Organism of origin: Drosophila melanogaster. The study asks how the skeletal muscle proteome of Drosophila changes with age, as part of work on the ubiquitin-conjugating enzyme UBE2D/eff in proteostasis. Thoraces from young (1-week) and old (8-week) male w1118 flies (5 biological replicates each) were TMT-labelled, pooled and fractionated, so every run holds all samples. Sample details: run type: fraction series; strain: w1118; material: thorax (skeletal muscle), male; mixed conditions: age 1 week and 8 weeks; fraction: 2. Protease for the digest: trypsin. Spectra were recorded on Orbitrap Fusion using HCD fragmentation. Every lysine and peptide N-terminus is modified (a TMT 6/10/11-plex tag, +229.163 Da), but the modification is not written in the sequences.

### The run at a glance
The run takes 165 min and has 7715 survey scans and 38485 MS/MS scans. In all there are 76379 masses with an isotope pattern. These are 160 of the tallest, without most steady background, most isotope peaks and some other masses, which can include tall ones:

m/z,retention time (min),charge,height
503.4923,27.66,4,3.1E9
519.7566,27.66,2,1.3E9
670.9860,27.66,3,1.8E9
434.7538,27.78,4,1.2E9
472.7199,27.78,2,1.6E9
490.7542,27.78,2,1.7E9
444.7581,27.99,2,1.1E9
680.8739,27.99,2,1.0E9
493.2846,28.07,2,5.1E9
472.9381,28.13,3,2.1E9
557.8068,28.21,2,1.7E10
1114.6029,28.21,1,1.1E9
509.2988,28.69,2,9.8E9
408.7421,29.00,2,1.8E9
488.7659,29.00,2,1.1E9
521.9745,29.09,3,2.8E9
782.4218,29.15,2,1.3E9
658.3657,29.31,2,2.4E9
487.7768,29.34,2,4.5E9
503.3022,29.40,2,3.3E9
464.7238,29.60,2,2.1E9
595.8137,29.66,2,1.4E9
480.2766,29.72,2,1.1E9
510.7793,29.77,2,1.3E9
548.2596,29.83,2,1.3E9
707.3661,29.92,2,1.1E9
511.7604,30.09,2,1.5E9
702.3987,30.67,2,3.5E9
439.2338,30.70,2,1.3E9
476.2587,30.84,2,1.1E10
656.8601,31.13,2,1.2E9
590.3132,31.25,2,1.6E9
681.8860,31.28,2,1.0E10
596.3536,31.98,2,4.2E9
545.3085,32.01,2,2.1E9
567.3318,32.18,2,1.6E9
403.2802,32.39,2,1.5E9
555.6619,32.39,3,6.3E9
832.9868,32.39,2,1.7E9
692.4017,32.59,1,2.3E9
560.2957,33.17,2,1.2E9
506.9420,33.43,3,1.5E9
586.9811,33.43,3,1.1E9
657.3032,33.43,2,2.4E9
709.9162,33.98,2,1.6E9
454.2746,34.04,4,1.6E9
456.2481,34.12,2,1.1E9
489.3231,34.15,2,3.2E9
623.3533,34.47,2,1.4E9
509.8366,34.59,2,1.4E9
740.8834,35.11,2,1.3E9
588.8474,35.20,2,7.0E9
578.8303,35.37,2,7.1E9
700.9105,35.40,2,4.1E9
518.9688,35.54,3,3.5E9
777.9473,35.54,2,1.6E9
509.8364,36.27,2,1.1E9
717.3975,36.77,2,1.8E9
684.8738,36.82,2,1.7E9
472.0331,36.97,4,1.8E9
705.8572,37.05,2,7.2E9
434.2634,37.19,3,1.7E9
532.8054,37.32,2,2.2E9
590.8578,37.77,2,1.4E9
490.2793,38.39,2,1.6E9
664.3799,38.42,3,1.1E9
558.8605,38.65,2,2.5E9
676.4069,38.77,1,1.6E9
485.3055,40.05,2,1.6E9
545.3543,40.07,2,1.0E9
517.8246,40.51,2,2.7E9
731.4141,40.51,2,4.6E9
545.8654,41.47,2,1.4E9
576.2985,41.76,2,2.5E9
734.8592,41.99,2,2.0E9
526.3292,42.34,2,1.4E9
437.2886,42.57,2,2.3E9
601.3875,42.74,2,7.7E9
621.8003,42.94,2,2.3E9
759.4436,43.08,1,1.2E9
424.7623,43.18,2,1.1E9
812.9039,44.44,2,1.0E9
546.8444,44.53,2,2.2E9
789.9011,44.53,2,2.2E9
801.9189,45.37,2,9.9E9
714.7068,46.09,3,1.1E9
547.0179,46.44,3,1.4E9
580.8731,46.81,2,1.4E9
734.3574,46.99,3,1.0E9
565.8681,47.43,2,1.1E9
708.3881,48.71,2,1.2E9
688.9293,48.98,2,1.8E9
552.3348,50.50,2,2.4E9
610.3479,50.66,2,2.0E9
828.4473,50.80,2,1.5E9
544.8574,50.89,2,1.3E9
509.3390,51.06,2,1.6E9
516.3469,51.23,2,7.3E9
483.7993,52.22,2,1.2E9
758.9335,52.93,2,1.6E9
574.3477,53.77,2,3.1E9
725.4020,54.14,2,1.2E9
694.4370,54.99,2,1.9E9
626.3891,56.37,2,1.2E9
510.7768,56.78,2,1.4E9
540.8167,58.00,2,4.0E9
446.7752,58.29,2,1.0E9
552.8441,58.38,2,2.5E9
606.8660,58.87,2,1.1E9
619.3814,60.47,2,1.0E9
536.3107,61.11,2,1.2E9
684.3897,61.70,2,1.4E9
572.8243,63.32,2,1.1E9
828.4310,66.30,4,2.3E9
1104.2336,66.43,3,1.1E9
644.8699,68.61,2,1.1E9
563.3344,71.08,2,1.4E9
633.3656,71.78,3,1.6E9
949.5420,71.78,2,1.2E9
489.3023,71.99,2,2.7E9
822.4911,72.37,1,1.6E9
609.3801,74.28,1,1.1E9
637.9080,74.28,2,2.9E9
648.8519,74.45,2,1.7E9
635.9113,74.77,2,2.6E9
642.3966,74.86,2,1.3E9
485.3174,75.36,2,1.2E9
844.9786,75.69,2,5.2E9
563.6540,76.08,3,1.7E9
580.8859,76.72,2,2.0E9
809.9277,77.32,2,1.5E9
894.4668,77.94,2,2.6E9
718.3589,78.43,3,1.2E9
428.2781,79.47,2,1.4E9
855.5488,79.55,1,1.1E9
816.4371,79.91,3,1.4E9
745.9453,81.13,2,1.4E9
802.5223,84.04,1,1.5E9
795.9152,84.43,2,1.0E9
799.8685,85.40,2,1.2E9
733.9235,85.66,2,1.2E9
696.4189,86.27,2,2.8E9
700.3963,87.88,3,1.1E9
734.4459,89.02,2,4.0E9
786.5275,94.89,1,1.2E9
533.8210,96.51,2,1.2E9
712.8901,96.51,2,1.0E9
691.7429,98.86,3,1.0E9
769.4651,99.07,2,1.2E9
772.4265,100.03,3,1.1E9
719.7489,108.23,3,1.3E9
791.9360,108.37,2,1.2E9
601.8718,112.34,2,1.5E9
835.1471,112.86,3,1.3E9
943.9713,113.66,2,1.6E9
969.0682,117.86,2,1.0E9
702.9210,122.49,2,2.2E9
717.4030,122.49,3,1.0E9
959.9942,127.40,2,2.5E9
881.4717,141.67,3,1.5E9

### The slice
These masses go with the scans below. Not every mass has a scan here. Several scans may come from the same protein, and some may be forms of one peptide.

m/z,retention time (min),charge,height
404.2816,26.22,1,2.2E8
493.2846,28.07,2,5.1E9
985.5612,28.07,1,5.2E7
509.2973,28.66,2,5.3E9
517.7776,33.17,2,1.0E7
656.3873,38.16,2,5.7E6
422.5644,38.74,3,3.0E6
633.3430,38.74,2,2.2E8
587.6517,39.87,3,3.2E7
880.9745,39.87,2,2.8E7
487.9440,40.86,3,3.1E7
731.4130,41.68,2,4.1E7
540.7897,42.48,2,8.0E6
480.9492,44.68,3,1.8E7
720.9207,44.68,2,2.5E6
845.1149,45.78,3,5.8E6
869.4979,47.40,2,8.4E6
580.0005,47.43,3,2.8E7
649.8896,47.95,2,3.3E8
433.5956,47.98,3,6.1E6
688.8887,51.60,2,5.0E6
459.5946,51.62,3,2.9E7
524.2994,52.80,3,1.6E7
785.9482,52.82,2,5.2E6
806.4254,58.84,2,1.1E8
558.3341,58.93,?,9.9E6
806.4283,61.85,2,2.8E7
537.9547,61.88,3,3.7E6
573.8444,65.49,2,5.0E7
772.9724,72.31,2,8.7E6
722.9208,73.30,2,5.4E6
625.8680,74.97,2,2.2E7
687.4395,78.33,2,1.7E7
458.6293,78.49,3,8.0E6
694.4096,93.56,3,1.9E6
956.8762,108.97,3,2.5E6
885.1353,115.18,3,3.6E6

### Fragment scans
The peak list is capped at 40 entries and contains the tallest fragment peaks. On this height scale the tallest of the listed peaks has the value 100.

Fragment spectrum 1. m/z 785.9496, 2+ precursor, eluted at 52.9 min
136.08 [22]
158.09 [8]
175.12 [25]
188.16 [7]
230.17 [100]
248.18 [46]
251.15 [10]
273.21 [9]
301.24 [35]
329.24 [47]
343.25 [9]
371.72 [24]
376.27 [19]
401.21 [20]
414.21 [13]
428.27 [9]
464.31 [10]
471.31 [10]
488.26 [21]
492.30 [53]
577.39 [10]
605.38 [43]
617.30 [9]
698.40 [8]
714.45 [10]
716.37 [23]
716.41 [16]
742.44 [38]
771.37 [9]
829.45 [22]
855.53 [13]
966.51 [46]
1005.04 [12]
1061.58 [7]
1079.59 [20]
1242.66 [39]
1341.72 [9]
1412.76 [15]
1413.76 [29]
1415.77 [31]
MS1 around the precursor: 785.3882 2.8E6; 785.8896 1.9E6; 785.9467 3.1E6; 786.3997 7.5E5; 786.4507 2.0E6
Sequence: VYIHIVEQQGR
Conf.: 99%
Labelled peaks: 175.12 = y1 | 488.26 = y4 | 617.30 = y5 | 716.37 = y6 | 829.45 = y7 | 966.51 = y8 | 1079.59 = y9 | 1242.66 = y10 | 329.24 = b1 | 492.30 = b2 | 605.38 = b3 | 742.44 = b4 | 855.53 = b5 | 428.27 = b5++ | 158.09 = y1-NH3 | 1061.58 = y9-H2O | 301.24 = a1 | 464.31 = a2 | 577.39 = a3 | 714.45 = a4 | 251.15 = IH internal | 414.21 = YIH internal | 136.08 = Y immonium | 230.17 = tag ion

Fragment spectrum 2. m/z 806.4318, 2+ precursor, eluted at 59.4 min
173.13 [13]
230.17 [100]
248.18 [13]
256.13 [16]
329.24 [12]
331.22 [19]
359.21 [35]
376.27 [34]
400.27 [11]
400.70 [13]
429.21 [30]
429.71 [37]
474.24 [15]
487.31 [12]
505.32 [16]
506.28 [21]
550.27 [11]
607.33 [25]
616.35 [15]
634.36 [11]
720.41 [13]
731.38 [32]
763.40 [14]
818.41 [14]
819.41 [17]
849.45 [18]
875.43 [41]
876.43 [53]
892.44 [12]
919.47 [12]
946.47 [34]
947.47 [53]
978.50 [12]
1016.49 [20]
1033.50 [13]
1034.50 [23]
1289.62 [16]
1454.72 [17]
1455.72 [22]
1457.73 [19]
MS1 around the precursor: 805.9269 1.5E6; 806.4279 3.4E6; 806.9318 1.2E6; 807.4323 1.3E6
Sequence: EFTLEEEEK
Conf.: 99%
Labelled peaks: 376.27 = y1 | 505.32 = y2 | 634.36 = y3 | 763.40 = y4 | 892.44 = y5 | 359.21 = b1 | 506.28 = b2 | 607.33 = b3 | 720.41 = b4 | 849.45 = b5 | 978.50 = b6 | 487.31 = y2-H2O | 616.35 = y3-H2O | 331.22 = a1 | 230.17 = tag ion

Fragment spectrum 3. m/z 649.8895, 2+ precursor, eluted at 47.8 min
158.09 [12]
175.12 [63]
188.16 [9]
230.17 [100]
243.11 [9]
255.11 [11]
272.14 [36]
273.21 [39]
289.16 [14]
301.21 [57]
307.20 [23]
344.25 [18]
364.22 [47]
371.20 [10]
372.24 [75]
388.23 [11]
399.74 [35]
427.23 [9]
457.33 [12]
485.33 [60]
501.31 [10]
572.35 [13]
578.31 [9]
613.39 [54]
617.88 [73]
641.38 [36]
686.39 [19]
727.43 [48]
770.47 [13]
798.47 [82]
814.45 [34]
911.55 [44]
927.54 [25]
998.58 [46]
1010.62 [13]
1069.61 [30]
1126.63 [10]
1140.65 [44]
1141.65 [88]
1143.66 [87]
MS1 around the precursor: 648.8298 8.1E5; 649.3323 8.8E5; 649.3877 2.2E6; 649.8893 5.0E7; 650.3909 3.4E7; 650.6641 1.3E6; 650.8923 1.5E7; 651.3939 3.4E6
Sequence: AAIQNALVNR
Conf.: 99%
Labelled peaks: 175.12 = y1 | 289.16 = y2 | 388.23 = y3 | 501.31 = y4 | 572.35 = y5 | 686.39 = y6 | 814.45 = y7 | 927.54 = y8 | 998.58 = y9 | 301.21 = b1 | 372.24 = b2 | 485.33 = b3 | 613.39 = b4 | 727.43 = b5 | 798.47 = b6 | 911.55 = b7 | 1010.62 = b8 | 158.09 = y1-NH3 | 272.14 = y2-NH3 | 371.20 = y3-NH3 | 273.21 = a1 | 344.25 = a2 | 457.33 = a3 | 770.47 = a6 | 641.38 = precursor-NH3++ | 243.11 = QN internal | 427.23 = AIQN internal | 230.17 = tag ion

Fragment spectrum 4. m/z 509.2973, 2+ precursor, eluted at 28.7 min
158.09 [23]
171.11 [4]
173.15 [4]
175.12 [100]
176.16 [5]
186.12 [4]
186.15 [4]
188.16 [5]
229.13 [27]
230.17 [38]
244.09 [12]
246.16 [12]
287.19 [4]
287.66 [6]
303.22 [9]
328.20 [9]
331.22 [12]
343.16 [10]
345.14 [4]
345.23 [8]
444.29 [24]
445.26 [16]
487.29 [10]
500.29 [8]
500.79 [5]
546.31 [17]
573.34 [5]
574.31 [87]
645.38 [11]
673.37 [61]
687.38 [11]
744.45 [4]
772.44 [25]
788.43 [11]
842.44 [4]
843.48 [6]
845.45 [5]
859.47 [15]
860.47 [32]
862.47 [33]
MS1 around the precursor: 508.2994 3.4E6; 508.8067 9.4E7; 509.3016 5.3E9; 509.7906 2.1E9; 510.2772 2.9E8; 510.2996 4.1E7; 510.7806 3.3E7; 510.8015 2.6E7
Sequence: TNEVVAR
Conf.: 99%
Labelled peaks: 175.12 = y1 | 246.16 = y2 | 345.23 = y3 | 444.29 = y4 | 573.34 = y5 | 687.38 = y6 | 331.22 = b1 | 445.26 = b2 | 574.31 = b3 | 673.37 = b4 | 772.44 = b5 | 843.48 = b6 | 158.09 = y1-NH3 | 229.13 = y2-NH3 | 328.20 = y3-NH3 | 303.22 = a1 | 546.31 = a3 | 645.38 = a4 | 744.45 = a5 | 500.29 = precursor-H2O++ | 500.79 = precursor-NH3++ | 171.11 = VA internal | 244.09 = NE internal | 343.16 = NEV internal | 230.17 = tag ion

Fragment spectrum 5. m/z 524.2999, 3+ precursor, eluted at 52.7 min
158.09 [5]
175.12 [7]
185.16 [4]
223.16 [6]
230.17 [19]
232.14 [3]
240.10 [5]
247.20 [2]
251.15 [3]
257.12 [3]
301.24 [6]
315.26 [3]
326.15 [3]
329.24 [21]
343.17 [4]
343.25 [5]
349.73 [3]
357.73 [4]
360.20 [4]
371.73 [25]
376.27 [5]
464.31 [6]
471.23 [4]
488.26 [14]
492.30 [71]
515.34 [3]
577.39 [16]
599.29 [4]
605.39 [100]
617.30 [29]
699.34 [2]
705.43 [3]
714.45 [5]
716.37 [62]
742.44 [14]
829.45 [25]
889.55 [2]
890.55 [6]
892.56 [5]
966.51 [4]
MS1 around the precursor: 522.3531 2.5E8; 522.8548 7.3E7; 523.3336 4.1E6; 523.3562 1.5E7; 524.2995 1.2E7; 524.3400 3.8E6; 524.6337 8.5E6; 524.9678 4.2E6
Same neutral mass as scan 1, at another charge and at about the same time. Recurring here: scan 1's b3, b4, y1, y4, y5, y6, y7 and y8.
Sequence: VYIHIVEQQGR
Conf.: 99%
Labelled peaks: 175.12 = y1 | 232.14 = y2 | 360.20 = y3 | 488.26 = y4 | 617.30 = y5 | 716.37 = y6 | 829.45 = y7 | 966.51 = y8 | 329.24 = b1 | 492.30 = b2 | 605.39 = b3 | 742.44 = b4 | 371.73 = b4++ | 158.09 = y1-NH3 | 343.17 = y3-NH3 | 471.23 = y4-NH3 | 599.29 = y5-H2O | 699.34 = y6-NH3 | 301.24 = a1 | 464.31 = a2 | 577.39 = a3 | 714.45 = a4 | 223.16 = IH-CO internal | 251.15 = IH internal | 257.12 = QQ internal | 230.17 = tag ion

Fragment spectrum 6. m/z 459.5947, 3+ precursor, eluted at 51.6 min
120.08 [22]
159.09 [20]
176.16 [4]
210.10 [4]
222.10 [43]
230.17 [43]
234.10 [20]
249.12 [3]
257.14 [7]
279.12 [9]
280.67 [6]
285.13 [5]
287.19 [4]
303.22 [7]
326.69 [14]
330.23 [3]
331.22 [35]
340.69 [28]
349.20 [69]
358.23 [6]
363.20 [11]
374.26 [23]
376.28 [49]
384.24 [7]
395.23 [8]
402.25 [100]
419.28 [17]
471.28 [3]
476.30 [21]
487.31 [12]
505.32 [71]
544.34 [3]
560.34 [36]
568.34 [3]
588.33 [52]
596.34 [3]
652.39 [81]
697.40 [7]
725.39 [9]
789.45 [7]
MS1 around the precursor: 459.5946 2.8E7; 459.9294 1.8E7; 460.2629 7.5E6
Sequence: TAWHFEK
Conf.: 99%
Labelled peaks: 376.28 = y1 | 505.32 = y2 | 652.39 = y3 | 789.45 = y4 | 395.23 = y4++ | 331.22 = b1 | 402.25 = b2 | 588.33 = b3 | 725.39 = b4 | 363.20 = b4++ | 487.31 = y2-H2O | 384.24 = b2-H2O | 303.22 = a1 | 374.26 = a2 | 560.34 = a3 | 697.40 = a4 | 257.14 = HF-CO internal | 285.13 = HF internal | 120.08 = F immonium | 159.09 = W immonium | 230.17 = tag ion

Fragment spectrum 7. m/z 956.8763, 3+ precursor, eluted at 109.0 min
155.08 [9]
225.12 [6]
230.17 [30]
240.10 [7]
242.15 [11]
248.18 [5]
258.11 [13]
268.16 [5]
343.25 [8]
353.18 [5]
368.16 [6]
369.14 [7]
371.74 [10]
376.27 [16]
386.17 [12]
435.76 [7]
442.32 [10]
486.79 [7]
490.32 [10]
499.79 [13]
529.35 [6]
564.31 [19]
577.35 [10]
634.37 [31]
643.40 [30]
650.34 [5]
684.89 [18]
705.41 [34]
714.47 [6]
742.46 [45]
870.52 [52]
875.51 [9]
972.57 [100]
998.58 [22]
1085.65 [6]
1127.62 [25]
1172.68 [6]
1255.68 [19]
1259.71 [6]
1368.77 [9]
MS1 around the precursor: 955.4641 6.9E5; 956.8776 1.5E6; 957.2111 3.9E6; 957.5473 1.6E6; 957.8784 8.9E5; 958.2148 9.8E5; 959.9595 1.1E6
Sequence: LVSNVQQEQLQLSSLPGIAGSNK
Conf.: 99%
Labelled peaks: 376.27 = y1 | 490.32 = y2 | 577.35 = y3 | 634.37 = y4 | 705.41 = y5 | 875.51 = y7 | 972.57 = y8 | 486.79 = y8++ | 1085.65 = y9 | 1172.68 = y10 | 1259.71 = y11 | 343.25 = b1 | 442.32 = b2 | 529.35 = b3 | 643.40 = b4 | 742.46 = b5 | 870.52 = b6 | 998.58 = b7 | 1127.62 = b8 | 1255.68 = b9 | 1368.77 = b10 | 714.47 = a5 | 155.08 = PG internal | 240.10 = QE-H2O internal | 242.15 = QL internal | 258.11 = QE internal | 268.16 = LPG internal | 368.16 = QQE-H2O internal | 386.17 = QQE internal | 230.17 = tag ion

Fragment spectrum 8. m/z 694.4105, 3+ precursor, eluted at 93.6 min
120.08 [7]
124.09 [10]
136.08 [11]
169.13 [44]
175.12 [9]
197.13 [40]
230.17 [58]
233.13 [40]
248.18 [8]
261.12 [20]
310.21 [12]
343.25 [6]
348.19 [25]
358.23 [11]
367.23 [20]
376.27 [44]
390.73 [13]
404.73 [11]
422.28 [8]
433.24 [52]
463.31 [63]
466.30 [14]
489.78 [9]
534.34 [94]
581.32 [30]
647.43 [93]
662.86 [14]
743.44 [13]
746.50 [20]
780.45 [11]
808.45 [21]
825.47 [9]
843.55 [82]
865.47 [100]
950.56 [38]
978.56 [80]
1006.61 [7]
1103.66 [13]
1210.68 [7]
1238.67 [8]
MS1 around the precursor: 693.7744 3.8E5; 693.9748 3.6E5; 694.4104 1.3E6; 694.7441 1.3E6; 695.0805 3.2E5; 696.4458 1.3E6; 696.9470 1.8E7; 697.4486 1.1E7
Sequence: HVDNLGLPYPVIASK
Conf.: 99%
Labelled peaks: 376.27 = y1 | 463.31 = y2 | 534.34 = y3 | 647.43 = y4 | 746.50 = y5 | 843.55 = y6 | 422.28 = y6++ | 1006.61 = y7 | 1103.66 = y8 | 367.23 = b1 | 466.30 = b2 | 581.32 = b3 | 348.19 = b4++ | 808.45 = b5 | 404.73 = b5++ | 865.47 = b6 | 433.24 = b6++ | 978.56 = b7 | 489.78 = b7++ | 1238.67 = b9 | 780.45 = a5 | 950.56 = a7 | 1210.68 = a9 | 169.13 = PV-CO internal | 197.13 = PV internal | 233.13 = PY-CO internal | 261.12 = PY internal | 310.21 = PVI internal | 136.08 = Y immonium | 230.17 = tag ion

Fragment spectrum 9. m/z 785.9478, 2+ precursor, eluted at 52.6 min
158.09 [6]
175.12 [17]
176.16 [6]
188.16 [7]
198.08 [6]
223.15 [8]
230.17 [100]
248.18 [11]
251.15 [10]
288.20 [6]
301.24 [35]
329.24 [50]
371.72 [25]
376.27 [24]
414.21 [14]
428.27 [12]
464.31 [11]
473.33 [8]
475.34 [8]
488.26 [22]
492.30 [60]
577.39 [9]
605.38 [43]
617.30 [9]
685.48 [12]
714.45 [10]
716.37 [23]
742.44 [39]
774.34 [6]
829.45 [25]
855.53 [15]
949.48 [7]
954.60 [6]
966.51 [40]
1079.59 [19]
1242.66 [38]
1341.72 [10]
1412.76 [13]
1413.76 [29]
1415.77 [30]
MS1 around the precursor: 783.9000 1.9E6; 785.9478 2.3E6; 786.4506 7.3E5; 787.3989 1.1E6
Same neutral mass as scan 5, in a different charge state and at about the same time. The peaks in common include that scan's b3, b4, y1, y4, y5, y6, y7 and y8.
Sequence: VYIHIVEQQGR
Conf.: 99%
Labelled peaks: 175.12 = y1 | 488.26 = y4 | 617.30 = y5 | 716.37 = y6 | 829.45 = y7 | 966.51 = y8 | 1079.59 = y9 | 1242.66 = y10 | 329.24 = b1 | 492.30 = b2 | 605.38 = b3 | 742.44 = b4 | 855.53 = b5 | 428.27 = b5++ | 954.60 = b6 | 158.09 = y1-NH3 | 949.48 = y8-NH3 | 301.24 = a1 | 464.31 = a2 | 577.39 = a3 | 714.45 = a4 | 223.15 = IH-CO internal | 251.15 = IH internal | 414.21 = YIH internal | 230.17 = tag ion

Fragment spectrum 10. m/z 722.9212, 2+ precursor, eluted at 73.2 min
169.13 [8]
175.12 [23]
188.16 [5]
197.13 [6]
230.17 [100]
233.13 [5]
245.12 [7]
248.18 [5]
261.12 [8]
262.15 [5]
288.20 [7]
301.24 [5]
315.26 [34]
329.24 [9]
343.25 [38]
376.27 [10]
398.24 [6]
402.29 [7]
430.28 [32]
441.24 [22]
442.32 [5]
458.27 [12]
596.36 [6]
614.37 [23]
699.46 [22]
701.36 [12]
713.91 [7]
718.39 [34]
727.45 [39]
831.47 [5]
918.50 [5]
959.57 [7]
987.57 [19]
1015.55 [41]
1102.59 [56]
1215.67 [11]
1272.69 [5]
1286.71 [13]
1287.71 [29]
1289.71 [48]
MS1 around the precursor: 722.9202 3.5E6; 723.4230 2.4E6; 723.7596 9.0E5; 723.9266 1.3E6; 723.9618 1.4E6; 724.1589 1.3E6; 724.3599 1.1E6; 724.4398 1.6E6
Sequence: ISPSIPYPVSR
Conf.: 99%
Labelled peaks: 175.12 = y1 | 262.15 = y2 | 458.27 = y4 | 718.39 = y6 | 831.47 = y7 | 918.50 = y8 | 1015.55 = y9 | 1102.59 = y10 | 343.25 = b1 | 430.28 = b2 | 614.37 = b4 | 727.45 = b5 | 987.57 = b7 | 245.12 = y2-NH3 | 441.24 = y4-NH3 | 701.36 = y6-NH3 | 596.36 = b4-H2O | 315.26 = a1 | 402.29 = a2 | 699.46 = a5 | 959.57 = a7 | 713.91 = precursor-H2O++ | 169.13 = PV-CO internal | 197.13 = PV internal | 233.13 = PY-CO internal | 261.12 = PY internal | 230.17 = tag ion

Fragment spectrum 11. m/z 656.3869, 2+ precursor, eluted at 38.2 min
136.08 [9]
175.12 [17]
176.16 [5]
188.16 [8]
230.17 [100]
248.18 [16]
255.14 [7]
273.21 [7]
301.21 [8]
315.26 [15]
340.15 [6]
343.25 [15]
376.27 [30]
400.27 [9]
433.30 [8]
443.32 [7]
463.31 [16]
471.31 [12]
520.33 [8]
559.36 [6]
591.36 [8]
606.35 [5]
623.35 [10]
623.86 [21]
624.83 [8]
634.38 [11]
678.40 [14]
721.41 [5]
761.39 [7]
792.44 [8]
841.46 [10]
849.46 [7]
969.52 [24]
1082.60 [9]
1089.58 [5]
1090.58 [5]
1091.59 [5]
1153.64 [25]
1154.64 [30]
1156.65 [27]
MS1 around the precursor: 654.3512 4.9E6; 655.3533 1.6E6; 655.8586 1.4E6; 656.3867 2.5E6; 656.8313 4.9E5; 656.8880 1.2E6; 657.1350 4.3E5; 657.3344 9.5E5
Sequence: IGAYSQSK
Conf.: 99%
Labelled peaks: 376.27 = y1 | 463.31 = y2 | 591.36 = y3 | 678.40 = y4 | 841.46 = y5 | 969.52 = y7 | 343.25 = b1 | 400.27 = b2 | 471.31 = b3 | 634.38 = b4 | 721.41 = b5 | 849.46 = b6 | 315.26 = a1 | 443.32 = a3 | 136.08 = Y immonium | 230.17 = tag ion

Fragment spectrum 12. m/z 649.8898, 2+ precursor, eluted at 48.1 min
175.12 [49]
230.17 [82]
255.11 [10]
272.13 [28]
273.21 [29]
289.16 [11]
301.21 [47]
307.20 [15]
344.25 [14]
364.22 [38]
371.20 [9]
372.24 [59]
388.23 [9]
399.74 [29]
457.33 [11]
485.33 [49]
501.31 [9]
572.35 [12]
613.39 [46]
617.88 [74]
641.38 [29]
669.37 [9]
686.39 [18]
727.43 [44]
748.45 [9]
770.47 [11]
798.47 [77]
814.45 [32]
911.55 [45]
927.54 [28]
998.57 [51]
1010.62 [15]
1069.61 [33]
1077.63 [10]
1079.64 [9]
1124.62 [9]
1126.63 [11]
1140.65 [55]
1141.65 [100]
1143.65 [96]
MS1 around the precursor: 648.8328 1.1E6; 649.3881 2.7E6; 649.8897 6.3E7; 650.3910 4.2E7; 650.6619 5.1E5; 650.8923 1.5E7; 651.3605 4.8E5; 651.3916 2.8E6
Same precursor as scan 3 and at about the same time. The peaks in common include scan 3's y2, y3, y4, y5, y6, y7, y8 and y9.
Sequence: AAIQNALVNR
Conf.: 99%
Labelled peaks: 175.12 = y1 | 289.16 = y2 | 388.23 = y3 | 501.31 = y4 | 572.35 = y5 | 686.39 = y6 | 814.45 = y7 | 927.54 = y8 | 998.57 = y9 | 301.21 = b1 | 372.24 = b2 | 485.33 = b3 | 613.39 = b4 | 727.43 = b5 | 798.47 = b6 | 911.55 = b7 | 1010.62 = b8 | 272.13 = y2-NH3 | 371.20 = y3-NH3 | 669.37 = y6-NH3 | 273.21 = a1 | 344.25 = a2 | 457.33 = a3 | 770.47 = a6 | 641.38 = precursor-NH3++ | 230.17 = tag ion

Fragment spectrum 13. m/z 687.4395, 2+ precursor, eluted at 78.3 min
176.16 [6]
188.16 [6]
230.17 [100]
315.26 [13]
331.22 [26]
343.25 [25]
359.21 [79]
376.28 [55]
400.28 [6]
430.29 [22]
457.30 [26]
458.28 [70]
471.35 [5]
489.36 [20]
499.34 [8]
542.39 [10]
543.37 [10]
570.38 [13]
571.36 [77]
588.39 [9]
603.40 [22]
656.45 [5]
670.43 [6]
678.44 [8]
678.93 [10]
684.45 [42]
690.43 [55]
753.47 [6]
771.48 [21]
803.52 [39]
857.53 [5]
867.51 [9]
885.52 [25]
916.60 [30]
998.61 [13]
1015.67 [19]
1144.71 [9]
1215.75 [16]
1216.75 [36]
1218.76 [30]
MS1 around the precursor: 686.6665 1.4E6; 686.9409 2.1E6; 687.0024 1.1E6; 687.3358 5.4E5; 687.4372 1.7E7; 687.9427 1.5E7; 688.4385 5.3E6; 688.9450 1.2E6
Sequence: EVLLSNIK
Conf.: 99%
Labelled peaks: 376.28 = y1 | 489.36 = y2 | 603.40 = y3 | 690.43 = y4 | 803.52 = y5 | 916.60 = y6 | 1015.67 = y7 | 359.21 = b1 | 458.28 = b2 | 571.36 = b3 | 684.45 = b4 | 771.48 = b5 | 885.52 = b6 | 998.61 = b7 | 471.35 = y2-H2O | 753.47 = b5-H2O | 867.51 = b6-H2O | 331.22 = a1 | 430.29 = a2 | 543.37 = a3 | 656.45 = a4 | 857.53 = a6 | 678.44 = precursor-H2O++ | 678.93 = precursor-NH3++ | 230.17 = tag ion

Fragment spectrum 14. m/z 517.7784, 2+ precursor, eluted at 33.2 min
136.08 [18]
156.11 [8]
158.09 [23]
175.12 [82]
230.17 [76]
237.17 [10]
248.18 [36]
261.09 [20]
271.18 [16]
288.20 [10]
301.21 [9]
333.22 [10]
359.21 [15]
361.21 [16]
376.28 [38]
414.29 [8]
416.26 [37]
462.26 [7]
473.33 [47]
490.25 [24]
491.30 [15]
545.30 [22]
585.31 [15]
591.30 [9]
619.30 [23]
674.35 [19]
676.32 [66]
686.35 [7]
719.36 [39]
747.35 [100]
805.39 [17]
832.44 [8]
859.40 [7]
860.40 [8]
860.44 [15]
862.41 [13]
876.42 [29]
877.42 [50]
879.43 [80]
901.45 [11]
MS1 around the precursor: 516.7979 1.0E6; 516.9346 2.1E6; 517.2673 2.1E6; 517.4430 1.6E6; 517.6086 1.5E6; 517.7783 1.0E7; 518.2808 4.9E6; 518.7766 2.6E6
Sequence: MEEGALR
Conf.: 99%
Labelled peaks: 175.12 = y1 | 288.20 = y2 | 416.26 = y4 | 545.30 = y5 | 674.35 = y6 | 361.21 = b1 | 490.25 = b2 | 619.30 = b3 | 676.32 = b4 | 747.35 = b5 | 860.44 = b6 | 158.09 = y1-NH3 | 271.18 = y2-NH3 | 333.22 = a1 | 462.26 = a2 | 591.30 = a3 | 719.36 = a5 | 832.44 = a6 | 230.17 = tag ion

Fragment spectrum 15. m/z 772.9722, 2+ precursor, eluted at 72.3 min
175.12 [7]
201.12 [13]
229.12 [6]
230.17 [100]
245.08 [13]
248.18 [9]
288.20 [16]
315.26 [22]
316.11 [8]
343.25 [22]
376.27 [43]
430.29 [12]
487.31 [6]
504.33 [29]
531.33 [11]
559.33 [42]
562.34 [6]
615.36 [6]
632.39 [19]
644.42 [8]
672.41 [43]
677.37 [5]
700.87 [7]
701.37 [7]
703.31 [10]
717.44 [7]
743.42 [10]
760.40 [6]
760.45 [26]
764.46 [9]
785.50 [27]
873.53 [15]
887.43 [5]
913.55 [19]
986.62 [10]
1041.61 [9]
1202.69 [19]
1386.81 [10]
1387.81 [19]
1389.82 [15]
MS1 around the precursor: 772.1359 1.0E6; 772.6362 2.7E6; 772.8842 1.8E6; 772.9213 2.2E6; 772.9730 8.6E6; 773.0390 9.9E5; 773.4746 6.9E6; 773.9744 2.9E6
Sequence: ISELIQQQK
Conf.: 99%
Labelled peaks: 376.27 = y1 | 504.33 = y2 | 632.39 = y3 | 760.45 = y4 | 873.53 = y5 | 986.62 = y6 | 1202.69 = y8 | 343.25 = b1 | 430.29 = b2 | 559.33 = b3 | 672.41 = b4 | 785.50 = b5 | 913.55 = b6 | 1041.61 = b7 | 487.31 = y2-NH3 | 615.36 = y3-NH3 | 743.42 = y4-NH3 | 315.26 = a1 | 531.33 = a3 | 644.42 = a4 | 764.46 = precursor-NH3++ | 230.17 = tag ion

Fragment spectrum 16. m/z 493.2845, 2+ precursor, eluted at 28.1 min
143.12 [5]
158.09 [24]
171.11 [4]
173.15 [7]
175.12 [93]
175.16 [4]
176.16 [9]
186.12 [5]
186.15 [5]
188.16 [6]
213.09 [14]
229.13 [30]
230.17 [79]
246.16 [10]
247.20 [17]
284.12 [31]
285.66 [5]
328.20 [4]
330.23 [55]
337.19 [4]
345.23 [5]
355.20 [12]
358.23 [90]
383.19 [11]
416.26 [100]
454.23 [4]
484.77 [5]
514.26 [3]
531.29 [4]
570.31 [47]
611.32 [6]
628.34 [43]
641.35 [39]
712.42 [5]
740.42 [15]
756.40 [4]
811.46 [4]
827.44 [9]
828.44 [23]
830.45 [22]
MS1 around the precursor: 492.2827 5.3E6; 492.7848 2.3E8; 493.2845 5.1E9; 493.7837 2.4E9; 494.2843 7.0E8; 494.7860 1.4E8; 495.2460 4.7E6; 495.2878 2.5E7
Sequence: QPDAVAR
Conf.: 99%
Labelled peaks: 175.12 = y1 | 246.16 = y2 | 345.23 = y3 | 416.26 = y4 | 531.29 = y5 | 628.34 = y6 | 358.23 = b1 | 570.31 = b3 | 641.35 = b4 | 740.42 = b5 | 811.46 = b6 | 158.09 = y1-NH3 | 229.13 = y2-NH3 | 328.20 = y3-NH3 | 514.26 = y5-NH3 | 611.32 = y6-NH3 | 330.23 = a1 | 712.42 = a5 | 484.77 = precursor-NH3++ | 143.12 = AV-CO internal | 171.11 = AV internal | 213.09 = PD internal | 284.12 = PDA internal | 383.19 = PDAV internal | 454.23 = PDAVA internal | 230.17 = tag ion

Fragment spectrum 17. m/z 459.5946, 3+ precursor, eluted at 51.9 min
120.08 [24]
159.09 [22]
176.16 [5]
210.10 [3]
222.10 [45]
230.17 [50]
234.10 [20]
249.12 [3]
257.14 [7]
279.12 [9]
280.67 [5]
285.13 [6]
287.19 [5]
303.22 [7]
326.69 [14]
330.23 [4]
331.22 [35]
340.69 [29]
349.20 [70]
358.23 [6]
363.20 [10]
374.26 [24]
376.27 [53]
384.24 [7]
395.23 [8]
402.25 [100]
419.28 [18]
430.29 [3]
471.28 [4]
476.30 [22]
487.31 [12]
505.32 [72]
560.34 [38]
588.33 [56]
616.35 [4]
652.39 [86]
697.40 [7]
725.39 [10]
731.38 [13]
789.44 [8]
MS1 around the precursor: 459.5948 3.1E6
The same precursor as scan 6 and at about the same time. Shared peaks include that scan's b3, b4, b4++, y1, y2, y3, y4 and y4++.
Sequence: TAWHFEK
Conf.: 99%
Labelled peaks: 376.27 = y1 | 505.32 = y2 | 652.39 = y3 | 789.44 = y4 | 395.23 = y4++ | 331.22 = b1 | 402.25 = b2 | 588.33 = b3 | 725.39 = b4 | 363.20 = b4++ | 487.31 = y2-H2O | 384.24 = b2-H2O | 303.22 = a1 | 374.26 = a2 | 560.34 = a3 | 697.40 = a4 | 257.14 = HF-CO internal | 285.13 = HF internal | 120.08 = F immonium | 159.09 = W immonium | 230.17 = tag ion

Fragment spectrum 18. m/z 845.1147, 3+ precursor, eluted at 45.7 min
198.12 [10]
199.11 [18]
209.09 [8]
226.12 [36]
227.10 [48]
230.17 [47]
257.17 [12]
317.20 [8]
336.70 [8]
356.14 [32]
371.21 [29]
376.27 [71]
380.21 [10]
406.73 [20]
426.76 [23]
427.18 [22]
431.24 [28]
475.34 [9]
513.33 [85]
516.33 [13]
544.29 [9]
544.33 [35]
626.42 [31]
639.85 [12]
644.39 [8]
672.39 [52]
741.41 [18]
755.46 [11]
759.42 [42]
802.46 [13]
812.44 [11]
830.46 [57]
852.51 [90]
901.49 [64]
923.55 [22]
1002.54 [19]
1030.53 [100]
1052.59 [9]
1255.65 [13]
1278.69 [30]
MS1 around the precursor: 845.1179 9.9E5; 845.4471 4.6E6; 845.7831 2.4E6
Sequence: SNLQSAAEPQPEEAPEIHK
Conf.: 99%
Labelled peaks: 376.27 = y1 | 513.33 = y2 | 257.17 = y2++ | 626.42 = y3 | 755.46 = y4 | 852.51 = y5 | 426.76 = y5++ | 923.55 = y6 | 1052.59 = y7 | 1278.69 = y9 | 639.85 = y9++ | 317.20 = b1 | 431.24 = b2 | 544.33 = b3 | 672.39 = b4 | 759.42 = b5 | 830.46 = b6 | 901.49 = b7 | 1030.53 = b8 | 1255.65 = b10 | 741.41 = b5-H2O | 812.44 = b6-H2O | 516.33 = a3 | 644.39 = a4 | 802.46 = a6 | 1002.54 = a8 | 198.12 = PQ-CO internal | 199.11 = EP-CO internal | 209.09 = EP-H2O internal | 226.12 = PQ internal | 227.10 = EP internal | 356.14 = PEE internal | 427.18 = PEEA internal | 230.17 = tag ion

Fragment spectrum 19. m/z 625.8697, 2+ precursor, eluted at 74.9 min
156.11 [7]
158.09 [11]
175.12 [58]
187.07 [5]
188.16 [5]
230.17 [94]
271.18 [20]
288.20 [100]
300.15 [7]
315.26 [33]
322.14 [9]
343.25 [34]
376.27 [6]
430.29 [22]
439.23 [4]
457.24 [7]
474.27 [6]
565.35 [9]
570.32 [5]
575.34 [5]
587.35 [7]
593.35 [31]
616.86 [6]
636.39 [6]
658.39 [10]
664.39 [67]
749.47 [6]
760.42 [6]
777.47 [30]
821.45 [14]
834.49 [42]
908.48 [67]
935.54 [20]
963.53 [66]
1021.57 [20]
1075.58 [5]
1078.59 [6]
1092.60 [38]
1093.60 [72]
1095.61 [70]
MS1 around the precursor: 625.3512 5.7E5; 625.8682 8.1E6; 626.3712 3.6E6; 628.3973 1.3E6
Sequence: ISYALGEIR
Conf.: 99%
Labelled peaks: 175.12 = y1 | 288.20 = y2 | 474.27 = y4 | 587.35 = y5 | 658.39 = y6 | 821.45 = y7 | 908.48 = y8 | 343.25 = b1 | 430.29 = b2 | 593.35 = b3 | 664.39 = b4 | 777.47 = b5 | 834.49 = b6 | 963.53 = b7 | 158.09 = y1-NH3 | 271.18 = y2-NH3 | 457.24 = y4-NH3 | 570.32 = y5-NH3 | 575.34 = b3-H2O | 315.26 = a1 | 565.35 = a3 | 636.39 = a4 | 749.47 = a5 | 935.54 = a7 | 616.86 = precursor-H2O++ | 187.07 = GE internal | 300.15 = LGE internal | 322.14 = SYA internal | 230.17 = tag ion

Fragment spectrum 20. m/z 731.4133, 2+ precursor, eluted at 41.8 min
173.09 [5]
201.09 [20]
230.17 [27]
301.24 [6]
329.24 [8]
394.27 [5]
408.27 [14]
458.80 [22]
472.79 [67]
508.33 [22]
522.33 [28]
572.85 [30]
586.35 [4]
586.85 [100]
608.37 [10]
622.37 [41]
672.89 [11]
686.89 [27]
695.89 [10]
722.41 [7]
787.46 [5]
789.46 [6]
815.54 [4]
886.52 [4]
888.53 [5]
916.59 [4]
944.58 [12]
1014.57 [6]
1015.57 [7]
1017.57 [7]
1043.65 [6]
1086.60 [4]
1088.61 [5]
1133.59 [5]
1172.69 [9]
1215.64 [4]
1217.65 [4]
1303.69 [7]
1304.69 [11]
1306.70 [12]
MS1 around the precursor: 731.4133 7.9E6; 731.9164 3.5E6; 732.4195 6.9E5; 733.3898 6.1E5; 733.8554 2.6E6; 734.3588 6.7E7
Sequence: VKEEVEAEA
Conf.: 99%
Labelled peaks: 1133.59 = y8 | 329.24 = b1 | 815.54 = b3 | 944.58 = b4 | 472.79 = b4++ | 1043.65 = b5 | 522.33 = b5++ | 1172.69 = b6 | 586.85 = b6++ | 622.37 = b7++ | 686.89 = b8++ | 201.09 = y2-H2O | 301.24 = a1 | 916.59 = a4 | 722.41 = precursor-H2O++ | 230.17 = tag ion

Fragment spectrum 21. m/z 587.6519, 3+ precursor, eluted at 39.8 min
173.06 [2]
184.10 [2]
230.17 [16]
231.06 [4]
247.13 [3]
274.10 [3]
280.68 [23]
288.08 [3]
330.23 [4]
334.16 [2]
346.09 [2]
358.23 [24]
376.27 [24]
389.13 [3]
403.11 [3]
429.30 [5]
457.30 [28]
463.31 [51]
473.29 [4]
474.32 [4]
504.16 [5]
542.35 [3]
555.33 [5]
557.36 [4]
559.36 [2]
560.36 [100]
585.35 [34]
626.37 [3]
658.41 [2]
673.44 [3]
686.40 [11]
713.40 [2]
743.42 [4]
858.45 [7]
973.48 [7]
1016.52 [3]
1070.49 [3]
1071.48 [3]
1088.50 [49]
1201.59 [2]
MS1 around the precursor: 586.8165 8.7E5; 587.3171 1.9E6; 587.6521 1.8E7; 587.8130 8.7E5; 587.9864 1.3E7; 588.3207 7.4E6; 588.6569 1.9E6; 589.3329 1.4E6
Sequence: QVQTGDDDLPSK
Conf.: 99%
Labelled peaks: 376.27 = y1 | 463.31 = y2 | 560.36 = y3 | 280.68 = y3++ | 673.44 = y4 | 358.23 = b1 | 457.30 = b2 | 585.35 = b3 | 686.40 = b4 | 743.42 = b5 | 858.45 = b6 | 973.48 = b7 | 1088.50 = b8 | 1201.59 = b9 | 542.35 = y3-H2O | 1070.49 = b8-H2O | 1071.48 = b8-NH3 | 330.23 = a1 | 429.30 = a2 | 557.36 = a3 | 658.41 = a4 | 173.06 = GD internal | 231.06 = DD internal | 274.10 = TGD internal | 288.08 = GDD internal | 346.09 = DDD internal | 389.13 = TGDD internal | 403.11 = GDDD internal | 230.17 = tag ion

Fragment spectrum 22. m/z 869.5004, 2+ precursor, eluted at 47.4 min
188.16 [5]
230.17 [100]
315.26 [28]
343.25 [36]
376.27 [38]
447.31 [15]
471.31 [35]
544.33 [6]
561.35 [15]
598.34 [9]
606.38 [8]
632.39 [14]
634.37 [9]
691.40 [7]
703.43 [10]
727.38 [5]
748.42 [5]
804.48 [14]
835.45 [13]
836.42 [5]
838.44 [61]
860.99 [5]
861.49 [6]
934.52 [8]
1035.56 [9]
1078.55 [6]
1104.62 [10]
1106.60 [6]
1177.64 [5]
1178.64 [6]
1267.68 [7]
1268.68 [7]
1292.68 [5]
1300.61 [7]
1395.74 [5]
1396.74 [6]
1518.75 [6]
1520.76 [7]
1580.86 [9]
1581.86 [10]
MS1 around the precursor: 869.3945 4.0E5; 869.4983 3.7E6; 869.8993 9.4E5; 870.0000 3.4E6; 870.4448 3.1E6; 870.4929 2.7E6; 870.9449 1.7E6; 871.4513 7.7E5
Sequence: IQYGGSVTAANAK
Conf.: 99%
Labelled peaks: 376.27 = y1 | 447.31 = y2 | 561.35 = y3 | 632.39 = y4 | 703.43 = y5 | 804.48 = y6 | 1104.62 = y10 | 1267.68 = y11 | 1395.74 = y12 | 343.25 = b1 | 471.31 = b2 | 634.37 = b3 | 691.40 = b4 | 748.42 = b5 | 835.45 = b6 | 934.52 = b7 | 1035.56 = b8 | 1106.60 = b9 | 1177.64 = b10 | 544.33 = y3-NH3 | 315.26 = a1 | 606.38 = a3 | 860.99 = precursor-NH3++ | 230.17 = tag ion | 861.49 = precursor-NH3++ 13C | 1178.64 = b10 13C | 1268.68 = y11 13C | 1396.74 = y12 13C

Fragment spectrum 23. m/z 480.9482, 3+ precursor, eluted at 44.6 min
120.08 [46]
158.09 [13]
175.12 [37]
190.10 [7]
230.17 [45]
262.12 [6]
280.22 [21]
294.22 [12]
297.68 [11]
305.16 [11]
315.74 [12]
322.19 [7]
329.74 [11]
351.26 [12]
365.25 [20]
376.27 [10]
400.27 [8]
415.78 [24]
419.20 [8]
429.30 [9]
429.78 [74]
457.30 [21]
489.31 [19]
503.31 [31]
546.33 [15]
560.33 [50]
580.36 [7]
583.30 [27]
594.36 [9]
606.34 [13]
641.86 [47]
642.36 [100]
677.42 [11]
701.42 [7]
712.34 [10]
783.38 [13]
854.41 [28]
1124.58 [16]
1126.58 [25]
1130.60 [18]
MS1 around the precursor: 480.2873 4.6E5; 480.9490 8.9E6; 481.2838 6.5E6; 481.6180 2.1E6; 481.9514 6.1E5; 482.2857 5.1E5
Sequence: KAAEFNFR
Conf.: 99%
Labelled peaks: 175.12 = y1 | 322.19 = y2 | 583.30 = y4 | 712.34 = y5 | 783.38 = y6 | 854.41 = y7 | 294.22 = b1++ | 329.74 = b2++ | 365.25 = b3++ | 429.78 = b4++ | 503.31 = b5++ | 560.33 = b6++ | 158.09 = y1-NH3 | 305.16 = y2-NH3 | 419.20 = y3-NH3 | 262.12 = FN internal | 120.08 = F immonium | 230.17 = tag ion

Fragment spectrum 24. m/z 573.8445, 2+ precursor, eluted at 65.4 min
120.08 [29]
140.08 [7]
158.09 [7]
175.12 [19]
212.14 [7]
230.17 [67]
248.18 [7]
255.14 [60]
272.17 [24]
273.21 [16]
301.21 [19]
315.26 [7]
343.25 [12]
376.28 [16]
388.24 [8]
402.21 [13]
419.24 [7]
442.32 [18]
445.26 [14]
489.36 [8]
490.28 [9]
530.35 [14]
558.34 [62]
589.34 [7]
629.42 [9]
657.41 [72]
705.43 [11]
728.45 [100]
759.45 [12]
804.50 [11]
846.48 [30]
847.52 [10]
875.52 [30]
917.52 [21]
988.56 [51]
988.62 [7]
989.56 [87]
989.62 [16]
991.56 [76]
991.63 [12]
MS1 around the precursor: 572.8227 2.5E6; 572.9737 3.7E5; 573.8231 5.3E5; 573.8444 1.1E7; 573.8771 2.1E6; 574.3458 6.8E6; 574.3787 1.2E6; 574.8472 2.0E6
Sequence: ASGLVAFPR
Conf.: 99%
Labelled peaks: 175.12 = y1 | 272.17 = y2 | 419.24 = y3 | 490.28 = y4 | 589.34 = y5 | 759.45 = y7 | 846.48 = y8 | 301.21 = b1 | 388.24 = b2 | 445.26 = b3 | 558.34 = b4 | 657.41 = b5 | 728.45 = b6 | 875.52 = b7 | 158.09 = y1-NH3 | 255.14 = y2-NH3 | 402.21 = y3-NH3 | 273.21 = a1 | 530.35 = a4 | 629.42 = a5 | 847.52 = a7 | 120.08 = F immonium | 230.17 = tag ion

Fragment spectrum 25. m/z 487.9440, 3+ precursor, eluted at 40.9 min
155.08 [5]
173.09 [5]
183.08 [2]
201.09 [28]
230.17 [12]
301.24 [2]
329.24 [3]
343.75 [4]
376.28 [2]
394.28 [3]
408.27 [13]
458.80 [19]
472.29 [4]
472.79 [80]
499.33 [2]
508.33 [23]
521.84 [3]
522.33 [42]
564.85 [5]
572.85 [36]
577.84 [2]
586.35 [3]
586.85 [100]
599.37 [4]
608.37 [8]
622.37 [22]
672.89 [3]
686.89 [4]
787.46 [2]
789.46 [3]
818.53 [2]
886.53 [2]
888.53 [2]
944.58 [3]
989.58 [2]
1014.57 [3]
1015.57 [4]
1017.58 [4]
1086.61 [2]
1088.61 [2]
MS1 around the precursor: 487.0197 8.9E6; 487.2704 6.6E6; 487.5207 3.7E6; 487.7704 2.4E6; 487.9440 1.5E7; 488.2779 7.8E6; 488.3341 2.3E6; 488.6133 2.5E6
The same neutral mass as scan 20, at another charge. The peaks in common include scan 20's b1, b4, b4++, b5++, b6++, b7++ and b8++.
Sequence: VKEEVEAEA
Conf.: 99%
Labelled peaks: 329.24 = b1 | 343.75 = b2++ | 408.27 = b3++ | 944.58 = b4 | 472.79 = b4++ | 522.33 = b5++ | 586.85 = b6++ | 622.37 = b7++ | 686.89 = b8++ | 201.09 = y2-H2O | 577.84 = b6-H2O++ | 301.24 = a1 | 230.17 = tag ion

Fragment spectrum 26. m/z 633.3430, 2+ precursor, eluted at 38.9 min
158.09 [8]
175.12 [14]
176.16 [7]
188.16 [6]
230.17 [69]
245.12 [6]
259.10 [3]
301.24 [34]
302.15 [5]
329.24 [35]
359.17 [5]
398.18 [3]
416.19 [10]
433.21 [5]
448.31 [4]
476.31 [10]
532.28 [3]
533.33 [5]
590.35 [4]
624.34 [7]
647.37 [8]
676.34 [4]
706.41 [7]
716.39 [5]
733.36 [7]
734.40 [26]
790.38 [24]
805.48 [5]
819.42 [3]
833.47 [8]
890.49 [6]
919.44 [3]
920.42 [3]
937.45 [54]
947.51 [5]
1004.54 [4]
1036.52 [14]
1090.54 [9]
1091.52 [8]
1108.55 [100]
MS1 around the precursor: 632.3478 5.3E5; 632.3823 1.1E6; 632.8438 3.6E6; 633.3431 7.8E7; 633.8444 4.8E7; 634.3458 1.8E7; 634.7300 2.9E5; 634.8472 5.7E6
Sequence: VFGGGSVGGGSR
Conf.: 99%
Labelled peaks: 175.12 = y1 | 433.21 = y5 | 532.28 = y6 | 676.34 = y8 | 733.36 = y9 | 790.38 = y10 | 937.45 = y11 | 329.24 = b1 | 476.31 = b2 | 533.33 = b3 | 590.35 = b4 | 647.37 = b5 | 734.40 = b6 | 833.47 = b7 | 890.49 = b8 | 947.51 = b9 | 1004.54 = b10 | 158.09 = y1-NH3 | 245.12 = y2-NH3 | 302.15 = y3-NH3 | 359.17 = y4-NH3 | 416.19 = y5-NH3 | 919.44 = y11-H2O | 920.42 = y11-NH3 | 716.39 = b6-H2O | 301.24 = a1 | 448.31 = a2 | 706.41 = a6 | 805.48 = a7 | 624.34 = precursor-H2O++ | 259.10 = GGGS internal | 230.17 = tag ion

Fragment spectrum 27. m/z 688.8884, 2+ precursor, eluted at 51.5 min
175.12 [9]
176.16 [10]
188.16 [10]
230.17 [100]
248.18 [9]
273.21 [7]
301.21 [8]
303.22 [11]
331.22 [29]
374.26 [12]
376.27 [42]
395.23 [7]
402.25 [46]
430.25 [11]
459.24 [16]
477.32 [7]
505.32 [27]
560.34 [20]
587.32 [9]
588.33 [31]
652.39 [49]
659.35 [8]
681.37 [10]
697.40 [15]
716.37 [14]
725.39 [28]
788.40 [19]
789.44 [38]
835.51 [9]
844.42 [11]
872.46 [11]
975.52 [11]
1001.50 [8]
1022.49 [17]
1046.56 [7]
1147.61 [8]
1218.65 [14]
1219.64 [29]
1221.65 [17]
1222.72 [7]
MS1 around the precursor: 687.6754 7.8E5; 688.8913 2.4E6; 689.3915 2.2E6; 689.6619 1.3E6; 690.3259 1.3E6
The same neutral mass as scan 6, in a different charge state and at about the same time. Shared peaks include that scan's b2, b3, b4, y1, y2, y3, y4 and y4++.
Sequence: TAWHFEK
Conf.: 99%
Labelled peaks: 376.27 = y1 | 505.32 = y2 | 652.39 = y3 | 789.44 = y4 | 395.23 = y4++ | 975.52 = y5 | 1046.56 = y6 | 331.22 = b1 | 402.25 = b2 | 588.33 = b3 | 725.39 = b4 | 872.46 = b5 | 1001.50 = b6 | 303.22 = a1 | 374.26 = a2 | 560.34 = a3 | 697.40 = a4 | 230.17 = tag ion

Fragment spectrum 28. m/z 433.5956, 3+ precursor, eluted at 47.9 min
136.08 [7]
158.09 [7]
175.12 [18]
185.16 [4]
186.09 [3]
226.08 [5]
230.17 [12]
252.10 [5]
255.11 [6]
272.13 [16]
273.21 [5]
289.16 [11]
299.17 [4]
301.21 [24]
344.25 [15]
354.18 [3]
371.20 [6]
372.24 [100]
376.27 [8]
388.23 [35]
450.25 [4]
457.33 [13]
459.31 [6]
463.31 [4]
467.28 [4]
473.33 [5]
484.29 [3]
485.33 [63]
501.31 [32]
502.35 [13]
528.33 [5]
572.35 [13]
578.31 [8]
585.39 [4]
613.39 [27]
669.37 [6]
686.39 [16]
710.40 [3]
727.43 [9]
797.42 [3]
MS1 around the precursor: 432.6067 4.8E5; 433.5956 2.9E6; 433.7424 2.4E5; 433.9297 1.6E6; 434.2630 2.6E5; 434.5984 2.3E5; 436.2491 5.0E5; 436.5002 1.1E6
The same neutral mass as scan 12, at another charge and at about the same time. Recurring here: that scan's b4, b5, y1, y2, y3, y4, y5 and y6.
Sequence: AAIQNALVNR
Conf.: 99%
Labelled peaks: 175.12 = y1 | 289.16 = y2 | 388.23 = y3 | 501.31 = y4 | 572.35 = y5 | 686.39 = y6 | 301.21 = b1 | 372.24 = b2 | 485.33 = b3 | 613.39 = b4 | 727.43 = b5 | 158.09 = y1-NH3 | 272.13 = y2-NH3 | 371.20 = y3-NH3 | 484.29 = y4-NH3 | 669.37 = y6-NH3 | 797.42 = y7-NH3 | 710.40 = b5-NH3 | 273.21 = a1 | 344.25 = a2 | 457.33 = a3 | 585.39 = a4 | 186.09 = NA internal | 299.17 = NAL internal | 230.17 = tag ion

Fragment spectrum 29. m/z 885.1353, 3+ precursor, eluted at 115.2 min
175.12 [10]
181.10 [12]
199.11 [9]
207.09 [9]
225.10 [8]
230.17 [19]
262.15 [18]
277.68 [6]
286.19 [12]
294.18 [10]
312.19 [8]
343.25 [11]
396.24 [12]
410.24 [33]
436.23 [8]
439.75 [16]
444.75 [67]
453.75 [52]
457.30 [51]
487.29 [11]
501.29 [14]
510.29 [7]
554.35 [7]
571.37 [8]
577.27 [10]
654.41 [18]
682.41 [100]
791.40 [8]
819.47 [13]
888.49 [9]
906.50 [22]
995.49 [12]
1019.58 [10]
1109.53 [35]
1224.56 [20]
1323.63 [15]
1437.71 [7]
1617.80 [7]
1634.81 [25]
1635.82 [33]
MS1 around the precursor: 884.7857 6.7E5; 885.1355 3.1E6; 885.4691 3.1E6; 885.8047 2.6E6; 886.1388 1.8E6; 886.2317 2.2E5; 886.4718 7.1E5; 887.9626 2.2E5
Sequence: INPQHSIPTLVDNGFTIWESR
Conf.: 99%
Labelled peaks: 175.12 = y1 | 262.15 = y2 | 577.27 = y4 | 791.40 = y6 | 995.49 = y8 | 1109.53 = y9 | 1224.56 = y10 | 1323.63 = y11 | 1634.81 = y14 | 343.25 = b1 | 457.30 = b2 | 554.35 = b3 | 682.41 = b4 | 819.47 = b5 | 410.24 = b5++ | 906.50 = b6 | 453.75 = b6++ | 1019.58 = b7 | 510.29 = b7++ | 1617.80 = y14-NH3 | 888.49 = b6-H2O | 444.75 = b6-H2O++ | 501.29 = b7-H2O++ | 654.41 = a4 | 181.10 = PT-H2O internal | 199.11 = PT internal | 207.09 = HS-H2O internal | 225.10 = HS internal | 294.18 = IPT-H2O internal | 312.19 = IPT internal | 230.17 = tag ion | 1635.82 = y14 13C

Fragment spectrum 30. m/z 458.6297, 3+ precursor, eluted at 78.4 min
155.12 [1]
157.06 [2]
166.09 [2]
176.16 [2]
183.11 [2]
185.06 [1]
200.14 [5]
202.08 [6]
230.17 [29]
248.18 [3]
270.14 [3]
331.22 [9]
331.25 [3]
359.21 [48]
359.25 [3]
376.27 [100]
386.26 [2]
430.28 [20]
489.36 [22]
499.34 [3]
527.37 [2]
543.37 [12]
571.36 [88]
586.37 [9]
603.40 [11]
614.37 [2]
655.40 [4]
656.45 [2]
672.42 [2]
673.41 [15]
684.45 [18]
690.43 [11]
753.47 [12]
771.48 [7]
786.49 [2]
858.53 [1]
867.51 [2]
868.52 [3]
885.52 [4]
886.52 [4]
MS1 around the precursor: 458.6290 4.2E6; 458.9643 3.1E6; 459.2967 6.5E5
Same neutral mass as scan 13, at another charge and at about the same time. Recurring here: that scan's b3, b4, b5, b6, y1, y2, y3 and y4.
Sequence: EVLLSNIK
Conf.: 99%
Labelled peaks: 376.27 = y1 | 489.36 = y2 | 603.40 = y3 | 690.43 = y4 | 359.21 = b1 | 571.36 = b3 | 684.45 = b4 | 771.48 = b5 | 885.52 = b6 | 359.25 = y1-NH3 | 586.37 = y3-NH3 | 672.42 = y4-H2O | 673.41 = y4-NH3 | 786.49 = y5-NH3 | 753.47 = b5-H2O | 867.51 = b6-H2O | 331.22 = a1 | 430.28 = a2 | 543.37 = a3 | 656.45 = a4 | 202.08 = SN internal | 230.17 = tag ion | 868.52 = b6-H2O 13C | 886.52 = b6 13C

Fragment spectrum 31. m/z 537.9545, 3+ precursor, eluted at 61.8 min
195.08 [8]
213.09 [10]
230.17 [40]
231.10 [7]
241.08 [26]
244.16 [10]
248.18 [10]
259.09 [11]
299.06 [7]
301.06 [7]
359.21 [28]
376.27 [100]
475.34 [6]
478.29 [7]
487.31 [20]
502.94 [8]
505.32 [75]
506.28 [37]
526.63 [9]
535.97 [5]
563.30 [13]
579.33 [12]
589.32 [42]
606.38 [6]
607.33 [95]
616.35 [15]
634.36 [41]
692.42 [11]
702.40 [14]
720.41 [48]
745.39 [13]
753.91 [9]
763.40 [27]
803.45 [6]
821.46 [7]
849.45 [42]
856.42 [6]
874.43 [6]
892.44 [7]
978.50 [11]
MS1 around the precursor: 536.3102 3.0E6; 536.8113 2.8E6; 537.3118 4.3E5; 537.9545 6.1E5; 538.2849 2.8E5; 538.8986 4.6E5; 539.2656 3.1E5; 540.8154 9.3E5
Same neutral mass as scan 2, at another charge, but 2 min later. The peaks in common include scan 2's b4, b5, b6, y1, y2, y3, y4 and y5.
Sequence: EFTLEEEEK
Conf.: 99%
Labelled peaks: 376.27 = y1 | 505.32 = y2 | 634.36 = y3 | 763.40 = y4 | 892.44 = y5 | 359.21 = b1 | 506.28 = b2 | 607.33 = b3 | 720.41 = b4 | 849.45 = b5 | 978.50 = b6 | 487.31 = y2-H2O | 244.16 = y2-H2O++ | 616.35 = y3-H2O | 745.39 = y4-H2O | 874.43 = y5-H2O | 589.32 = b3-H2O | 702.40 = b4-H2O | 478.29 = a2 | 579.33 = a3 | 692.42 = a4 | 821.46 = a5 | 231.10 = EE-CO internal | 241.08 = EE-H2O internal | 259.09 = EE internal | 230.17 = tag ion

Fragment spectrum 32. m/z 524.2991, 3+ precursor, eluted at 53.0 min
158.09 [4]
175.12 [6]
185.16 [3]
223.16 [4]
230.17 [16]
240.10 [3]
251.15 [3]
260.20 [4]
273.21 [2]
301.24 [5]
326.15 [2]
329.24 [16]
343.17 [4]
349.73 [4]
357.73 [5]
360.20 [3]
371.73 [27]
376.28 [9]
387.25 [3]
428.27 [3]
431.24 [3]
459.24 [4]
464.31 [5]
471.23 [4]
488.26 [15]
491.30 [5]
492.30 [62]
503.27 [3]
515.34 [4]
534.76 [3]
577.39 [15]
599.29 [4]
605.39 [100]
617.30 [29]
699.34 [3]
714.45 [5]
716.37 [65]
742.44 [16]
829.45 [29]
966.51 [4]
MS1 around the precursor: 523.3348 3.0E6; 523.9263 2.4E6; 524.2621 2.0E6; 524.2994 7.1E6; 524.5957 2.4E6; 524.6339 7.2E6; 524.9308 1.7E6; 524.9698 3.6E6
Same precursor as scan 5 and at about the same time. Recurring here: scan 5's b4++, y1, y3, y4, y5, y6, y7 and y8.
Sequence: VYIHIVEQQGR
Conf.: 99%
Labelled peaks: 175.12 = y1 | 360.20 = y3 | 488.26 = y4 | 617.30 = y5 | 716.37 = y6 | 829.45 = y7 | 966.51 = y8 | 329.24 = b1 | 492.30 = b2 | 605.39 = b3 | 742.44 = b4 | 371.73 = b4++ | 428.27 = b5++ | 158.09 = y1-NH3 | 343.17 = y3-NH3 | 471.23 = y4-NH3 | 599.29 = y5-H2O | 699.34 = y6-NH3 | 301.24 = a1 | 464.31 = a2 | 577.39 = a3 | 714.45 = a4 | 223.16 = IH-CO internal | 251.15 = IH internal | 230.17 = tag ion

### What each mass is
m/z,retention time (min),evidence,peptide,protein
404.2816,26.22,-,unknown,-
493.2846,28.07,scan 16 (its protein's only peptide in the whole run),QPDAVAR,ND-30 (rests on one peptide)
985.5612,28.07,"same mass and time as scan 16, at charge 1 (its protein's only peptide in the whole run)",QPDAVAR,ND-30 (rests on one peptide)
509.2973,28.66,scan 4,TNEVVAR,Tpi
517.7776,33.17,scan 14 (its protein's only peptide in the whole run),MEEGALR,GatB (rests on one peptide)
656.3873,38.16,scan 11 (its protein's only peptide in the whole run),IGAYSQSK,NADP-retinol dehydrogenase (Q7JYX2) (rests on one peptide)
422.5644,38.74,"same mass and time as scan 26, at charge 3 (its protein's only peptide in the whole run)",VFGGGSVGGGSR,EbpII (rests on one peptide)
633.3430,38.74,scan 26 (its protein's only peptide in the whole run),VFGGGSVGGGSR,EbpII (rests on one peptide)
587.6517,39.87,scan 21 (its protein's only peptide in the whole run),QVQTGDDDLPSK,RE41485p (Q9VUV8) (rests on one peptide)
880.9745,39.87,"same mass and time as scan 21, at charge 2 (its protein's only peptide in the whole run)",QVQTGDDDLPSK,RE41485p (Q9VUV8) (rests on one peptide)
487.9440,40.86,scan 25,VKEEVEAEA,wupA
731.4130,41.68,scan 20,VKEEVEAEA,wupA
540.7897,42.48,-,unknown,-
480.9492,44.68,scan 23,KAAEFNFR,wupA
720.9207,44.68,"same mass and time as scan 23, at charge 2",KAAEFNFR,wupA
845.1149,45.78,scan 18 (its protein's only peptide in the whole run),SNLQSAAEPQPEEAPEIHK,mib2 (rests on one peptide)
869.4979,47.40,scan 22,IQYGGSVTAANAK,Tpi
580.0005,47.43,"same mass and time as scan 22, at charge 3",IQYGGSVTAANAK,Tpi
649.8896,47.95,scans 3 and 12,AAIQNALVNR,Vinc
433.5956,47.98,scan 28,AAIQNALVNR,Vinc
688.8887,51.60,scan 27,TAWHFEK,eIF2alpha
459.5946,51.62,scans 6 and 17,TAWHFEK,eIF2alpha
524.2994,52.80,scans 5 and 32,VYIHIVEQQGR,Vinc
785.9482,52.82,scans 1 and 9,VYIHIVEQQGR,Vinc
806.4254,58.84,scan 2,EFTLEEEEK,wupA
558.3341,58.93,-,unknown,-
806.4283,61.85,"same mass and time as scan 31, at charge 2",EFTLEEEEK,wupA
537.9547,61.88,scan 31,EFTLEEEEK,wupA
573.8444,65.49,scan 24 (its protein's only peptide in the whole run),ASGLVAFPR,Capa (rests on one peptide)
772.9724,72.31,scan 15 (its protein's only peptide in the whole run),ISELIQQQK,PR72 (rests on one peptide)
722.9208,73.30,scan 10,ISPSIPYPVSR,FASN2
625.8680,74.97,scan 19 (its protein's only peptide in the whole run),ISYALGEIR,qkr58E-1 (rests on one peptide)
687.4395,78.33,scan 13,EVLLSNIK,eIF2alpha
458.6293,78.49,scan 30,EVLLSNIK,eIF2alpha
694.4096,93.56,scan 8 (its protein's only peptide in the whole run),HVDNLGLPYPVIASK,Growth hormone-regulated TBC protein 1 (Q9VEY4) (rests on one peptide)
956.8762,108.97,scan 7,LVSNVQQEQLQLSSLPGIAGSNK,FASN2
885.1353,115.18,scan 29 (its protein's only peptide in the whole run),INPQHSIPTLVDNGFTIWESR,GstD3 (rests on one peptide)

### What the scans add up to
- Scans 1, 3, 5, 9, 12, 28 and 32: 2 peptides of Vinculin (Vinc, O46037). These scans cover residues 210-220 and 470-479 of its 961 residues.
- Scans 2, 20, 23, 25 and 31: 3 peptides of Troponin I (wupA, P36188). These scans cover residues 220-227, 237-245 and 261-269 of its 269 residues.
- Scans 4 and 22: 2 peptides of Triosephosphate isomerase (Tpi, P29613). These scans cover residues 138-144 and 205-217 of its 247 residues.
- Scans 6, 13, 17, 27 and 30: 2 peptides of Eukaryotic translation initiation factor 2 subunit 1 (eIF2alpha, P41374). These scans cover residues 133-139 and 172-179 of its 341 residues.
- Scans 7 and 10: 2 peptides of Fatty acid synthase (FASN2, M9PB21). These scans cover residues 840-850 and 980-1002 of its 2410 residues.